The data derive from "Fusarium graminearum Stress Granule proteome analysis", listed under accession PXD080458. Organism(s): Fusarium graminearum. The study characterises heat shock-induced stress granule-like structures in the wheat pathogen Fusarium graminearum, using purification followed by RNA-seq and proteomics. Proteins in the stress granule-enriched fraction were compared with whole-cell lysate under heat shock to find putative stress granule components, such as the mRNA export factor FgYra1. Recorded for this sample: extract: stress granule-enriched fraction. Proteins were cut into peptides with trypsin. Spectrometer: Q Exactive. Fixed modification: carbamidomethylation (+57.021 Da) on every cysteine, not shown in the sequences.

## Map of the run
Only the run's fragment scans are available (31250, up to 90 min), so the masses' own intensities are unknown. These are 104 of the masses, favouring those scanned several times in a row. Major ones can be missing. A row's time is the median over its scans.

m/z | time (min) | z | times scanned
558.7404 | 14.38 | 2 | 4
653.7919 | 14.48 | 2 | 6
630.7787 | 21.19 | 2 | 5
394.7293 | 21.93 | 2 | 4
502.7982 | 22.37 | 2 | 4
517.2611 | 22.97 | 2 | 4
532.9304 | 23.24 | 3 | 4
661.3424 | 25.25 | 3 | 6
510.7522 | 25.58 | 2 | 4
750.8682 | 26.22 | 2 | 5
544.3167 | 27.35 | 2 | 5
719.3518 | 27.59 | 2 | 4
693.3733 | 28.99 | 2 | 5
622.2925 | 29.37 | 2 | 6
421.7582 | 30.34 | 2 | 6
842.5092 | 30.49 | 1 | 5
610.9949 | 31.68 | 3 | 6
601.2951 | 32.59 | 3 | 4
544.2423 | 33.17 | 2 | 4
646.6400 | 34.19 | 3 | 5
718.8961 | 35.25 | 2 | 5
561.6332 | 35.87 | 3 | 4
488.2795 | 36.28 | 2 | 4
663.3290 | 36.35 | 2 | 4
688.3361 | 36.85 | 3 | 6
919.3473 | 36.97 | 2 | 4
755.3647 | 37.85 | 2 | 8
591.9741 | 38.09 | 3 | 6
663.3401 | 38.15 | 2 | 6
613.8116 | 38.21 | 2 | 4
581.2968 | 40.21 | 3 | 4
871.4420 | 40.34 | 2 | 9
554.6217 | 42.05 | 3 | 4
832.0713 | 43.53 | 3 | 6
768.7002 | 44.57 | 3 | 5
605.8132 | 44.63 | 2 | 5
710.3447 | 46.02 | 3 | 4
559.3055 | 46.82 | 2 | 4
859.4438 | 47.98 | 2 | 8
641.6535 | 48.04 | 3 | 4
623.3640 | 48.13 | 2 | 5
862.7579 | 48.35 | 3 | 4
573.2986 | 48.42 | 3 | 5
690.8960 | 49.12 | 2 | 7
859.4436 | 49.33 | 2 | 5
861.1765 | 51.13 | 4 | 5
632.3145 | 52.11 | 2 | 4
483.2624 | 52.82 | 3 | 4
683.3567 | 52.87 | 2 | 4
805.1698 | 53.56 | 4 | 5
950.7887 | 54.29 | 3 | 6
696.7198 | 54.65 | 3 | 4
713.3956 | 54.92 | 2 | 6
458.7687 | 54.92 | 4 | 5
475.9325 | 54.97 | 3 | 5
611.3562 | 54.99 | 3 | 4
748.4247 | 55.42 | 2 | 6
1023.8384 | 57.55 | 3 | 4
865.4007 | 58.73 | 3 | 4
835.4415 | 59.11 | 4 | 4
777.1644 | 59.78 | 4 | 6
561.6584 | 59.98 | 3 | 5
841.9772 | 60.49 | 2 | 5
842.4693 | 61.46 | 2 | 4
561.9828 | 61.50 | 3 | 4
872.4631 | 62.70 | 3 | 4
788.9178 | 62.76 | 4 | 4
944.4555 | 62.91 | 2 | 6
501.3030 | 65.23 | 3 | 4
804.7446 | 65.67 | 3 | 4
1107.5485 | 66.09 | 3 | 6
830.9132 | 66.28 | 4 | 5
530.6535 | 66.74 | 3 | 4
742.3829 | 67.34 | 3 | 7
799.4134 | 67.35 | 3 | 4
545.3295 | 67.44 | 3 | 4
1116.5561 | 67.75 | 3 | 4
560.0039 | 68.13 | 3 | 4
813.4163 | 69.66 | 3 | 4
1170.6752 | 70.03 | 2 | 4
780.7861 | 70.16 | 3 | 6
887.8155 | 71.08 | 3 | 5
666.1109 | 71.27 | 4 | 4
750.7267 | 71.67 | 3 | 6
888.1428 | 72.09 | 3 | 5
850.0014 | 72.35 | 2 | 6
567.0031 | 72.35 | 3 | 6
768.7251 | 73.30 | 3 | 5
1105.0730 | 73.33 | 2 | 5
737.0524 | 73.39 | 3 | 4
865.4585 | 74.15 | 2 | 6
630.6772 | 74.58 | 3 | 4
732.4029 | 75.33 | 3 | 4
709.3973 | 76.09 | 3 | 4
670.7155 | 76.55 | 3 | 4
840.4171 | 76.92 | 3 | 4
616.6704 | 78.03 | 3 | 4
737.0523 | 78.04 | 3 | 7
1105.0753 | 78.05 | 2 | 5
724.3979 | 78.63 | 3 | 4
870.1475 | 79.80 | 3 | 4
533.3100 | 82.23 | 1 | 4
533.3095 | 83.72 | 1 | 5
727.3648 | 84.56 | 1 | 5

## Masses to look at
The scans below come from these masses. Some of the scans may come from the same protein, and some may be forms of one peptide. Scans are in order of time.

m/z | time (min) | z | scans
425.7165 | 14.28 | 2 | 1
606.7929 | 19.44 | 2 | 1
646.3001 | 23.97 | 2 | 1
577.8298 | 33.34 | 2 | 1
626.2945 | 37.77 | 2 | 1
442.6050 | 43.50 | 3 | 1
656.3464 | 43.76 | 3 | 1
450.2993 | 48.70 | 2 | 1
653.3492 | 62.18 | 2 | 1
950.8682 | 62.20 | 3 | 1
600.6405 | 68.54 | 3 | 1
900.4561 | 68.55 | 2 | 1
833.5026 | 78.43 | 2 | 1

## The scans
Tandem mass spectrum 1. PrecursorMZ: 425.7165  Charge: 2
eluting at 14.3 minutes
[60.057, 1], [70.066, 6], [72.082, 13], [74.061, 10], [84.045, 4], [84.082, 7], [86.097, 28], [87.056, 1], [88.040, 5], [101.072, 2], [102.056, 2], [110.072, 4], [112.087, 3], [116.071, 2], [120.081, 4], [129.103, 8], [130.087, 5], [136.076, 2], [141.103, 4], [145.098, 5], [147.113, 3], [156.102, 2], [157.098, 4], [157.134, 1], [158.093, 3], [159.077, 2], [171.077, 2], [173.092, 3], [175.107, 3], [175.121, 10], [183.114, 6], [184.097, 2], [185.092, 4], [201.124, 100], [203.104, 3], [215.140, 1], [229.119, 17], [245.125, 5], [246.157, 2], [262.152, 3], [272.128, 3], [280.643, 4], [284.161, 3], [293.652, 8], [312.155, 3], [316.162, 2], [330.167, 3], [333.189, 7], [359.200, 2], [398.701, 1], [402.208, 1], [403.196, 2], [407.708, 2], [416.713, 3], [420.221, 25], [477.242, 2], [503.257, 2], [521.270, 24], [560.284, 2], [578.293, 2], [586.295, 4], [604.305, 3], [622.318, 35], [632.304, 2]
Peak assignments: 201.124 -> a2+; 622.318 -> y6+; 86.097 -> imm L/I; 420.221 -> y4+; 521.270 -> y5+; 229.119 -> b2+; 74.061 -> imm T; 175.121 -> y1+; 333.189 -> y3+; 88.040 -> a1+; 245.125 -> y2-NH3+; 185.092 -> int TT-H2O; 158.093 -> y1-NH3+; 203.104 -> int TT; 175.107 -> int TT-CO; 416.713 -> parent-H2O++; 604.305 -> y6-H2O+; 262.152 -> y2+; 312.155 -> b3-H2O+; 330.167 -> b3+; 112.087 -> imm R-NH3; 159.077 -> int SA; 503.257 -> y5-H2O+; 403.196 -> y4-NH3+; 316.162 -> y3-NH3+; 359.200 -> y7-H2O++; 402.208 -> y4-H2O+; 215.140 -> int LT
Best candidate: DLTTSASR - very high, 99%

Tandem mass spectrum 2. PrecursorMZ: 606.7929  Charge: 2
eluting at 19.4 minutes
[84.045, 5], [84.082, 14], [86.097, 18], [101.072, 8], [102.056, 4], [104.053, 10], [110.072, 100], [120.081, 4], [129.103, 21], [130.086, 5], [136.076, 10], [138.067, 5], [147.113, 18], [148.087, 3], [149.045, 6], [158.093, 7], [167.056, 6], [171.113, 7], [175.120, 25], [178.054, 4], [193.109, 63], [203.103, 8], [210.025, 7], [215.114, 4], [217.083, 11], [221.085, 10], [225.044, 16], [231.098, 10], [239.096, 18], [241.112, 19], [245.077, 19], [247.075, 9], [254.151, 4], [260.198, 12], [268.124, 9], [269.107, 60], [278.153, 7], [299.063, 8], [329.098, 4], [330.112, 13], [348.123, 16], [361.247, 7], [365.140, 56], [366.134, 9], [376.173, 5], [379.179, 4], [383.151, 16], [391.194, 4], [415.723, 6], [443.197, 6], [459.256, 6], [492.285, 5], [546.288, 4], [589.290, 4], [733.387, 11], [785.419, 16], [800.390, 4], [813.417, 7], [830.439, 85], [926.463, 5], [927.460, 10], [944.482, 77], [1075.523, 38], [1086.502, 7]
Peak assignments: 110.072 -> imm H; 830.439 -> y8+; 944.482 -> y9+; 269.107 -> b2+; 365.140 -> b3-H2O+; 1075.523 -> y10+; 175.120 -> y1+; 241.112 -> a2+; 86.097 -> imm L/I; 383.151 -> b3+; 217.083 -> int SE; 733.387 -> y7+; 927.460 -> y9-NH3+; 104.053 -> imm M; 158.093 -> y1-NH3+; 813.417 -> y8-NH3+; 415.723 -> y8++; 84.045 -> imm E-H2O; 102.056 -> imm E; 391.194 -> y3+
Best candidate: HMNPGTAISER - very high, 99%

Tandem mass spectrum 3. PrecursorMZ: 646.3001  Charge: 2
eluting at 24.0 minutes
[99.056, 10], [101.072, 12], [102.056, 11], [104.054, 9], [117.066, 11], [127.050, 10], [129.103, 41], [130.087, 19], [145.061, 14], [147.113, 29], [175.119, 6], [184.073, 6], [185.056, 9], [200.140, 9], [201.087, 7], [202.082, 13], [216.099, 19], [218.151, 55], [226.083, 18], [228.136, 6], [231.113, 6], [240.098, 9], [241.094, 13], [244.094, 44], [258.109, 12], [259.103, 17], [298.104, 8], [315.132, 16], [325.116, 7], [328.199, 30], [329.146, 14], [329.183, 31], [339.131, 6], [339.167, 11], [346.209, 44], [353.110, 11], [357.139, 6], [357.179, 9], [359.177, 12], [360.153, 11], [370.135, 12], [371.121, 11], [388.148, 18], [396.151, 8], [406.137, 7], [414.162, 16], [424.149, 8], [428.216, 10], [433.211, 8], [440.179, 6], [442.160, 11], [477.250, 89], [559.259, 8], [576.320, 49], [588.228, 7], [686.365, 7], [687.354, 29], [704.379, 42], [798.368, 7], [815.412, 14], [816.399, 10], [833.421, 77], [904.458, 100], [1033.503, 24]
Peak assignments: 904.458 -> y8+; 477.250 -> y4+; 833.421 -> y7+; 218.151 -> y2+; 576.320 -> y5+; 244.094 -> int NE; 346.209 -> y3+; 704.379 -> y6+; 129.103 -> y1-H2O+; 329.183 -> y3-NH3+; 328.199 -> y3-H2O+; 147.113 -> y1+; 687.354 -> y6-NH3+; 1033.503 -> y9+; 130.087 -> y1-NH3+; 216.099 -> int NE-CO; 388.148 -> b4+; 226.083 -> int NE-H2O; 259.103 -> b3+; 315.132 -> int NEA; 815.412 -> y7-H2O+; 329.146 -> int AEQ; 145.061 -> b2+; 241.094 -> b3-H2O+; 202.082 -> int SN; 359.177 -> int QVM; 370.135 -> b4-H2O+; 258.109 -> int EQ; 101.072 -> imm Q; 360.153 -> a4+; 117.066 -> a2+; 102.056 -> imm E; 371.121 -> b4-NH3+; 339.167 -> int EQV-H2O; 442.160 -> b5-NH3+; 127.050 -> b2-H2O+; 428.216 -> int AEQV; 816.399 -> y7-NH3+; 240.098 -> int EQ-H2O; 200.140 -> y2-H2O+; 104.054 -> imm M; 357.179 -> int EQV; 201.087 -> int EA; 588.228 -> b6+; 228.136 -> int QV; 184.073 -> int SN-H2O
Best candidate: GSNEAEQVMQAK - very high, 99%

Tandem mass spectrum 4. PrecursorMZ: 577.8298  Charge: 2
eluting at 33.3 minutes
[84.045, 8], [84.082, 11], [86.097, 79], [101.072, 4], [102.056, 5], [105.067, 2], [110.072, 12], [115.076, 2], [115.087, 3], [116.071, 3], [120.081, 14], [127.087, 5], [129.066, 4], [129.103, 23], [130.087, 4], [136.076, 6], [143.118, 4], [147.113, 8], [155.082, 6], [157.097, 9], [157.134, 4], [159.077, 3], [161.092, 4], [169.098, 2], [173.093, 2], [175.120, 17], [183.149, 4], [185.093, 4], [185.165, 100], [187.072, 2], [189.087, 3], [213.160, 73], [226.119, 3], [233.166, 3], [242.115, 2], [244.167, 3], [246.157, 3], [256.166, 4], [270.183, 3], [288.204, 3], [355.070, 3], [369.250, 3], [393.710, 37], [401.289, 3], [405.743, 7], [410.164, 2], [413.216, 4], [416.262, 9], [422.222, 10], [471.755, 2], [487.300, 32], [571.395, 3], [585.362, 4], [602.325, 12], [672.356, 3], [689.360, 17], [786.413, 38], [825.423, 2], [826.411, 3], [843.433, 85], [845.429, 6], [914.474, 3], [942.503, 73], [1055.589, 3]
Peak assignments: 185.165 -> a2+; 843.433 -> y9+; 86.097 -> imm L/I; 213.160 -> b2+; 942.503 -> y10+; 786.413 -> y8+; 393.710 -> y8++; 487.300 -> y5+; 129.103 -> int VG-CO; 689.360 -> y7+; 175.120 -> y1+; 602.325 -> y6+; 422.222 -> y9++; 157.097 -> int VG; 416.262 -> y4+; 155.082 -> int GP; 127.087 -> int GP-CO; 101.072 -> int AG-CO; 413.216 -> y9-H2O++; 185.093 -> int PS; 129.066 -> int AG; 826.411 -> y9-NH3+; 369.250 -> b4+; 159.077 -> int DA-CO; 246.157 -> y2+; 270.183 -> int IVG; 1055.589 -> y11+; 825.423 -> y9-H2O+; 187.072 -> int DA; 471.755 -> y10++; 242.115 -> int GPS
Best candidate: VIVGPSDAGLAR - very high, 99%

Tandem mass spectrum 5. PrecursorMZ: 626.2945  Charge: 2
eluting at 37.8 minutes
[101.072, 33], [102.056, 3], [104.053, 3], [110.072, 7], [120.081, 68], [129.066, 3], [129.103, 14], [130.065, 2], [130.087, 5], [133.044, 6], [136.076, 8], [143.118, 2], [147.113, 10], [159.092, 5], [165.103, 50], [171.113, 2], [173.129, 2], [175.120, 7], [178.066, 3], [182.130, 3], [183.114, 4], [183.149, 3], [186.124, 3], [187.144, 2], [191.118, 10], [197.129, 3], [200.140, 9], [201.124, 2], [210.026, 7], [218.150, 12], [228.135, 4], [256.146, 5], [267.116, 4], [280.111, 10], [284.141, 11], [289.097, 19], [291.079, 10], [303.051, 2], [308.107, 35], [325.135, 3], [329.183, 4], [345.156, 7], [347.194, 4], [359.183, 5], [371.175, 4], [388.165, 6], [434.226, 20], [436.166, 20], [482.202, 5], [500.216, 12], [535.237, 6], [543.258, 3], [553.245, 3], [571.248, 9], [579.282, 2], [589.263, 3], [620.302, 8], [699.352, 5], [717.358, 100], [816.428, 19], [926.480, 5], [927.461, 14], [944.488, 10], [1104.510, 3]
Peak assignments: 717.358 -> y6+; 120.081 -> imm F; 308.107 -> b2+; 101.072 -> imm Q; 436.166 -> b3+; 434.226 -> y4+; 289.097 -> int CQ; 816.428 -> y7+; 129.103 -> y1-H2O+; 927.461 -> y8-NH3+; 500.216 -> int PWSE; 218.150 -> y2+; 284.141 -> int PW; 280.111 -> a2+; 944.488 -> y8+; 147.113 -> y1+; 200.140 -> y2-H2O+; 620.302 -> y5+; 388.165 -> int CQV; 535.237 -> b4+; 133.044 -> imm C(cam); 256.146 -> int PW-CO; 699.352 -> y6-H2O+; 159.092 -> imm W; 130.087 -> y1-NH3+; 359.183 -> y6++; 926.480 -> y8-H2O+; 371.175 -> int PWS; 347.194 -> y3+; 228.135 -> int QV; 329.183 -> y3-H2O+; 197.129 -> int VP; 102.056 -> imm E; 1104.510 -> y9+; 201.124 -> y2-NH3+
Best candidate: FCQVPWSEAK - very high, 99%

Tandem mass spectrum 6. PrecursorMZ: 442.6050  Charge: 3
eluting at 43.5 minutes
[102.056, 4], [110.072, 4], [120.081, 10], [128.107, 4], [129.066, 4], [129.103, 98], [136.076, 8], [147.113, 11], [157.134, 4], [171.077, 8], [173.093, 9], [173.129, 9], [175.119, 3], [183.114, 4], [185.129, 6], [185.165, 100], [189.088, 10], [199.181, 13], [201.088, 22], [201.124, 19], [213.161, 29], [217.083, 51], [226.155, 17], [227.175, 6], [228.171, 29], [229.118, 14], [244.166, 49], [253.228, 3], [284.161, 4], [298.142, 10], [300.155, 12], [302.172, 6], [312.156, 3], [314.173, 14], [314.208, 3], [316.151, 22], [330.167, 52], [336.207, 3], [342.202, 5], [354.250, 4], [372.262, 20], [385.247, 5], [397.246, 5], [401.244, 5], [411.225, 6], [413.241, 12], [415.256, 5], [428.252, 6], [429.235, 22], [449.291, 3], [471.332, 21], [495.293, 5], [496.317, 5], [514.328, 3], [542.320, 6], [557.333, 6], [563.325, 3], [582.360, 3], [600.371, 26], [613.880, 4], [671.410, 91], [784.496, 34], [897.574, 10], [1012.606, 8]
Peak assignments: 185.165 -> a2+; 129.103 -> y1-H2O+; 671.410 -> y6+; 330.167 -> int TDL; 217.083 -> int TD; 244.166 -> y2+; 784.496 -> y7+; 213.161 -> b2+; 228.171 -> int VK; 600.371 -> y5+; 316.151 -> int VTD; 429.235 -> b4+; 201.088 -> int AE; 471.332 -> y4+; 372.262 -> y3+; 201.124 -> int VT; 226.155 -> y2-H2O+; 314.173 -> int IAE; 229.118 -> int DL; 199.181 -> int LI-CO; 300.155 -> int AEV; 413.241 -> int DLIA; 147.113 -> y1+; 189.088 -> int TD-CO; 298.142 -> int VTD-H2O; 897.574 -> y8+; 173.093 -> int AE-CO; 173.129 -> int VT-CO; 1012.606 -> y9+; 185.129 -> int IA; 557.333 -> y10++; 542.320 -> b5+; 411.225 -> b4-H2O+; 227.175 -> int LI; 428.252 -> int AEVK; 342.202 -> int DLI; 401.244 -> a4+; 183.114 -> int VT-H2O; 157.134 -> int IA-CO; 102.056 -> imm E; 354.250 -> y3-H2O+; 314.208 -> b3+; 514.328 -> a5+; 582.360 -> y5-H2O+; 449.291 -> y8++; 336.207 -> y6++; 312.156 -> int TDL-H2O
Best candidate: IVTDLIAEVKPK - very high, 99%

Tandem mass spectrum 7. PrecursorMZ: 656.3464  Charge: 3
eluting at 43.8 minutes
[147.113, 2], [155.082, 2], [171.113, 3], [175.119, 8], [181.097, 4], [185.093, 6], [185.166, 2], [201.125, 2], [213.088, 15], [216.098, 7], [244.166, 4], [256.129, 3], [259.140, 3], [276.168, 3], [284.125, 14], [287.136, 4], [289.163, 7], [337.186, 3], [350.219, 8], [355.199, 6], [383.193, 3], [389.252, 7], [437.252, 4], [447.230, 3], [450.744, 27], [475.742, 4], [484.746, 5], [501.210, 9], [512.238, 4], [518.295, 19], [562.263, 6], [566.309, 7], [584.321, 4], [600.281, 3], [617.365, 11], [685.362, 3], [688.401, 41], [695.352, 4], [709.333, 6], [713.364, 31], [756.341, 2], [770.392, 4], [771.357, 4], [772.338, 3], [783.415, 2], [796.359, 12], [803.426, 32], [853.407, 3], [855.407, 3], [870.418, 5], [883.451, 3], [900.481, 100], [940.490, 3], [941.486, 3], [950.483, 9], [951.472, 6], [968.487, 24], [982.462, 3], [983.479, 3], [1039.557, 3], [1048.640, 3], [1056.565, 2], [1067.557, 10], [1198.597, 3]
Peak assignments: 900.481 -> y8+; 688.401 -> y6+; 803.426 -> y7+; 713.364 -> b6+; 450.744 -> y8++; 968.487 -> b9+; 518.295 -> y4+; 213.088 -> int PD; 284.125 -> int PDA; 617.365 -> y5+; 1067.557 -> b10+; 501.210 -> int HSFE; 950.483 -> b9-H2O+; 175.119 -> y1+; 350.219 -> b3+; 389.252 -> y3+; 566.309 -> b5-H2O+; 185.093 -> int PD-CO; 355.199 -> int PTGV; 484.746 -> b9++; 475.742 -> b9-H2O++; 437.252 -> b4+; 512.238 -> int PDAVE; 584.321 -> b5+; 695.352 -> b6-H2O+; 1039.557 -> a10+; 259.140 -> y2-NH3+; 941.486 -> a9+ iso1; 383.193 -> int VPDA; 256.129 -> int PTG; 883.451 -> y8-NH3+; 447.230 -> b8-H2O++; 276.168 -> y2+; 940.490 -> a9+; 171.113 -> int AV; 1056.565 -> y10+; 185.166 -> a2+
Best candidate: LVHSFEPTGVPDAVEITR - very high, 99%

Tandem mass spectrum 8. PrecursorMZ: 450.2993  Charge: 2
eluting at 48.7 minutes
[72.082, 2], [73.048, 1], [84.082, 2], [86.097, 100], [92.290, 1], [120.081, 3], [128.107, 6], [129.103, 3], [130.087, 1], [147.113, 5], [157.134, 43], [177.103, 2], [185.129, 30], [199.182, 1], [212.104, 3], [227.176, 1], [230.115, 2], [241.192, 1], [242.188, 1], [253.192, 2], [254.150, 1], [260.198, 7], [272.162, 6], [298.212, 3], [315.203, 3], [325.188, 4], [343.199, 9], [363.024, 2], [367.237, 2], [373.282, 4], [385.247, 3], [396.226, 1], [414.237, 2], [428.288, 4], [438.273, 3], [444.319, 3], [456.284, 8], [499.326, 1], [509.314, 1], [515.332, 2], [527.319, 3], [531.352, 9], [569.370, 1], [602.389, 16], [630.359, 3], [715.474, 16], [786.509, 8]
Peak assignments: 86.097 -> imm L/I; 157.134 -> a2+; 185.129 -> b2+; 715.474 -> y7+; 602.389 -> y6+; 531.352 -> y5+; 343.199 -> int ALAS; 786.509 -> y8+; 456.284 -> b5+; 260.198 -> y2+; 272.162 -> int LAS; 147.113 -> y1+; 373.282 -> y3+; 428.288 -> a5+; 212.104 -> int ASA-H2O; 527.319 -> b6+; 129.103 -> y1-H2O+; 385.247 -> y8-NH3++; 298.212 -> b3+; 438.273 -> b5-H2O+; 444.319 -> y4+; 230.115 -> int ASA; 84.082 -> imm K-NH3; 242.188 -> y2-H2O+; 254.150 -> int LAS-H2O; 130.087 -> y1-NH3+; 227.176 -> int LL; 509.314 -> b6-H2O+; 499.326 -> a6+; 199.182 -> int LL-CO
Best candidate: LALASALLK - low, 50%; or LALASAILK - low, 50%

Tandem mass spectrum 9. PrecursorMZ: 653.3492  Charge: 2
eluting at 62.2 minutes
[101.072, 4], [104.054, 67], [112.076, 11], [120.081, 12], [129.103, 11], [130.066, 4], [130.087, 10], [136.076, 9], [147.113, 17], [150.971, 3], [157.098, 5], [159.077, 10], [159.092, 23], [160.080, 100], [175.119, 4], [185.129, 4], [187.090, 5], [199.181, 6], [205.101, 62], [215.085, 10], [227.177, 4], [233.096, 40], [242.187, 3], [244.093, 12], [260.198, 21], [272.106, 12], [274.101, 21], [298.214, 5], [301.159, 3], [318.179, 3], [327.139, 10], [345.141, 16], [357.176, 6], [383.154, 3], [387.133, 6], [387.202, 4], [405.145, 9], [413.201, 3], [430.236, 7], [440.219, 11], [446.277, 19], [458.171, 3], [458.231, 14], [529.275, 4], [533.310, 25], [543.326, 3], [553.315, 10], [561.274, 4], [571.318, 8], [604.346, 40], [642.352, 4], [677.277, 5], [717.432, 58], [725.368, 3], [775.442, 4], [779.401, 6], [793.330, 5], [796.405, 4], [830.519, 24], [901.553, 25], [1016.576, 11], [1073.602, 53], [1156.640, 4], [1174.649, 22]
Peak assignments: 104.054 -> imm M; 205.101 -> a2+; 717.432 -> y6+; 1073.602 -> y10+; 604.346 -> y5+; 233.096 -> b2+; 901.553 -> y8+; 533.310 -> y4+; 830.519 -> y7+; 159.092 -> imm W; 1174.649 -> y11+; 260.198 -> y2+; 446.277 -> y3+; 147.113 -> y1+; 345.141 -> int TGDA; 244.093 -> int GDA; 272.106 -> b3-H2O+; 1016.576 -> y9+; 129.103 -> y1-H2O+; 130.087 -> y1-NH3+; 215.085 -> b2-H2O+; 159.077 -> int TG; 405.145 -> b4+; 199.181 -> int LL-CO; 357.176 -> int GDAL; 387.133 -> b4-H2O+; 298.214 -> int ALL; 185.129 -> int AL; 1156.640 -> y11-H2O+; 227.177 -> int LL; 387.202 -> int SWL; 242.187 -> y2-H2O+; 458.171 -> b5-H2O+
Best candidate: MTGDALLASWLK - very high, 99%

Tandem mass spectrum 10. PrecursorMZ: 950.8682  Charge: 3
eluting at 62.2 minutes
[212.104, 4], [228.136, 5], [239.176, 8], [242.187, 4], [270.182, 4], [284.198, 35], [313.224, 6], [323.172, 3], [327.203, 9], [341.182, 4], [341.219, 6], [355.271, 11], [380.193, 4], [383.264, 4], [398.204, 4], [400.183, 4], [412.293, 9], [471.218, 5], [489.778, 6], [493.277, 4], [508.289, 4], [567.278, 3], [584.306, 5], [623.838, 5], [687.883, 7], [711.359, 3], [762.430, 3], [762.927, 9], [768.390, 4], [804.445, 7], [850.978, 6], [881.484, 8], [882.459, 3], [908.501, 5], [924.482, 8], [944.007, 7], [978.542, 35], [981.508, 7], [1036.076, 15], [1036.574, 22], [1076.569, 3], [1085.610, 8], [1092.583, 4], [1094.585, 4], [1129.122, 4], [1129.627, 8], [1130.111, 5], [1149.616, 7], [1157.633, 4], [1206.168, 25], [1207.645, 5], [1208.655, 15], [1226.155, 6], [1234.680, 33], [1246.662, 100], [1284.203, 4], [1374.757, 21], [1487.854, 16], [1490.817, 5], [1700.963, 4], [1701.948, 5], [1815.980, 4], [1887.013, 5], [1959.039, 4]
Peak assignments: 1246.662 -> y11+; 978.542 -> y8+; 284.198 -> b3+; 1234.680 -> y24++; 1206.168 -> y23++; 1036.574 -> y19++ iso1; 1374.757 -> y12+; 1487.854 -> y13+; 1036.076 -> y19++; 355.271 -> a4+; 327.203 -> int NVI; 1085.610 -> y20++; 1129.627 -> y21++ iso1; 881.484 -> y7+; 1149.616 -> y10+; 944.007 -> y17++; 687.883 -> y12++; 850.978 -> y15++; 1226.155 -> y24-NH3++; 489.778 -> y8++; 623.838 -> y11++; 908.501 -> y16++; 1887.013 -> y17+; 270.182 -> int GLV; 341.182 -> int PGSV; 400.183 -> int ADNV; 1700.963 -> y15+; 1129.122 -> y21++; 1157.633 -> y22++; 1284.203 -> y25++; 1092.583 -> y9+; 212.104 -> int NP; 508.289 -> y4+; 383.264 -> b4+; 242.187 -> int IK; 1815.980 -> y16+
Best candidate: LGLVGPGSVLAADNVIKPGNPPYLAYVR - very high, 99%

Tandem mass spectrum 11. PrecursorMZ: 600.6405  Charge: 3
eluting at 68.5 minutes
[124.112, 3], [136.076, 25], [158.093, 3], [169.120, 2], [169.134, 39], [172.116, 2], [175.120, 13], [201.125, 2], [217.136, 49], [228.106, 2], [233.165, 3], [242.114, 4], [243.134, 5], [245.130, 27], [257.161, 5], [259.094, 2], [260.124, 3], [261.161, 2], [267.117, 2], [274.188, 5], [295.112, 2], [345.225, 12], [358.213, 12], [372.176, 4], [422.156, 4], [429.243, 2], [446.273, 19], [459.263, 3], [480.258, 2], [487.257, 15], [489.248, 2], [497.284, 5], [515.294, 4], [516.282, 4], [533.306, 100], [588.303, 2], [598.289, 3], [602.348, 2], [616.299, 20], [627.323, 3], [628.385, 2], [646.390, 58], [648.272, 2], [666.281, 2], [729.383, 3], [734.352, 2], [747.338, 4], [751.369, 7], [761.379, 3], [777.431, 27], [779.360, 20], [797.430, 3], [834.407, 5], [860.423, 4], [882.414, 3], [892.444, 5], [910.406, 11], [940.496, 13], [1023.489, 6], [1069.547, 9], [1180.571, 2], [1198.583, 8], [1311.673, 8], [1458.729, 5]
Peak assignments: 533.306 -> y5+; 646.390 -> y6+; 217.136 -> a2+; 777.431 -> y7+; 245.130 -> b2+; 136.076 -> imm Y; 779.360 -> int PFLEEY; 616.299 -> int PFLEE; 446.273 -> y4+; 487.257 -> int PFLE; 175.120 -> y1+; 940.496 -> y8+; 345.225 -> y3+; 358.213 -> int PFL; 1069.547 -> y9+; 1311.673 -> y11+; 1198.583 -> y10+; 1023.489 -> b8+; 274.188 -> y2+; 243.134 -> int LE; 257.161 -> y2-NH3+; 1458.729 -> y12+; 860.423 -> b7+; 422.156 -> int EEY; 372.176 -> int LEE; 242.114 -> int STA-H2O; 516.282 -> y5-NH3+; 515.294 -> y5-H2O+; 260.124 -> int STA; 233.165 -> int FL-CO; 158.093 -> y1-NH3+; 259.094 -> int EE; 267.117 -> int YM-CO; 261.161 -> int FL; 429.243 -> y4-NH3+; 201.125 -> int IS; 628.385 -> y6-H2O+; 295.112 -> int YM; 1180.571 -> y10-H2O+
Best candidate: LMPFLEEYMISTAVR - very high, 99%

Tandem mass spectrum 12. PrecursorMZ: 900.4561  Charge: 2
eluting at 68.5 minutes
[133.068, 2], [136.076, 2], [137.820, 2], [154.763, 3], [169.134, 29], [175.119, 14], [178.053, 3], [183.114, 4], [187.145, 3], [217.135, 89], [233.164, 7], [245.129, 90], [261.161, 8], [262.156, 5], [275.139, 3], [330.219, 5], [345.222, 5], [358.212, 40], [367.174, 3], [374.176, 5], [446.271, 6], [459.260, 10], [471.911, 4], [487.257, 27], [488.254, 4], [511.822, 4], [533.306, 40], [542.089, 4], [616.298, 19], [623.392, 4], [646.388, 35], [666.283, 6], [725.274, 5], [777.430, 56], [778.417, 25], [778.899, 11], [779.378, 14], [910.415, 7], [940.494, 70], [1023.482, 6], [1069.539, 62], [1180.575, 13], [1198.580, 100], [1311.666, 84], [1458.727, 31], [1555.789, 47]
Same neutral mass as scan 11, in a different charge state and at about the same time. Recurring here: that scan's y5+, y6+, y7+, y8+, y9+, y10+, y11+ and y12+.
Peak assignments: 1198.580 -> y10+; 245.129 -> b2+; 217.135 -> a2+; 1311.666 -> y11+; 940.494 -> y8+; 1069.539 -> y9+; 777.430 -> y7+; 1555.789 -> y13+; 533.306 -> y5+; 358.212 -> int PFL; 646.388 -> y6+; 1458.727 -> y12+; 487.257 -> int PFLE; 616.298 -> int PFLEE; 175.119 -> y1+; 1180.575 -> y10-H2O+; 261.161 -> int FL; 233.164 -> int FL-CO; 446.271 -> y4+; 1023.482 -> b8+; 345.222 -> y3+; 136.076 -> imm Y
Best candidate: LMPFLEEYMISTAVR - very high, 99%

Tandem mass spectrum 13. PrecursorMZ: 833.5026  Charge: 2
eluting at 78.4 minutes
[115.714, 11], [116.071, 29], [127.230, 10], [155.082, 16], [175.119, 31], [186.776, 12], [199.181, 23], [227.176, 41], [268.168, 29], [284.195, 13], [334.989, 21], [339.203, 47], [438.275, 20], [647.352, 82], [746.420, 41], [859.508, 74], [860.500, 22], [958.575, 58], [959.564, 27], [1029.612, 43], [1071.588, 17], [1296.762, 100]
Peak assignments: no assignments
Best candidate: no confident match

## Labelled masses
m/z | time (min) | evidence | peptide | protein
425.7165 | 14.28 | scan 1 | DLTTSASR | holo-[acyl-carrier-protein] synthase (A0A098DE14)
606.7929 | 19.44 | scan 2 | HMNPGTAISER | holo-[acyl-carrier-protein] synthase (A0A098DE14)
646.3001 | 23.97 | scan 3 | GSNEAEQVMQAK | catechol O-methyltransferase (A0A9N8RE41)
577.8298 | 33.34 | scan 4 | VIVGPSDAGLAR | catechol O-methyltransferase (A0A9N8RE41)
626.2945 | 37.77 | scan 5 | FCQVPWSEAK | holo-[acyl-carrier-protein] synthase (A0A098DE14)
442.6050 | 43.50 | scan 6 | IVTDLIAEVKPK | catechol O-methyltransferase (A0A9N8RE41)
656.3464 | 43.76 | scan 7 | LVHSFEPTGVPDAVEITR | catechol O-methyltransferase (A0A9N8RE41)
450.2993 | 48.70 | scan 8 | LALASALLK (I or L uncertain) | holo-[acyl-carrier-protein] synthase (A0A098DE14)
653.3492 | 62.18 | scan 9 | MTGDALLASWLK | holo-[acyl-carrier-protein] synthase (A0A098DE14)
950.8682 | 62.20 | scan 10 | LGLVGPGSVLAADNVIKPGNPPYLAYVR | catechol O-methyltransferase (A0A9N8RE41)
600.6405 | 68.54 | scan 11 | LMPFLEEYMISTAVR | holo-[acyl-carrier-protein] synthase (A0A098DE14)
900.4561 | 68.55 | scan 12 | LMPFLEEYMISTAVR | holo-[acyl-carrier-protein] synthase (A0A098DE14)
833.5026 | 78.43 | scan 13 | not assigned | -

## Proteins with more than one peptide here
- Scans 1, 2, 5, 8, 9, 11 and 12: 6 peptides of holo-[acyl-carrier-protein] synthase (FG08779.1, A0A098DE14, Gibberella zeae). These scans cover residues 29-36, 60-68, 75-84, 173-183, 203-214 and 247-261 of its 292 residues.
- Scans 3, 4, 6, 7 and 10: 5 peptides of catechol O-methyltransferase (MDCFG202_LOCUS278153, A0A9N8RE41, Gibberella zeae). These scans cover residues 147-158, 463-474, 530-541, 573-600 and 651-668 of its 674 residues.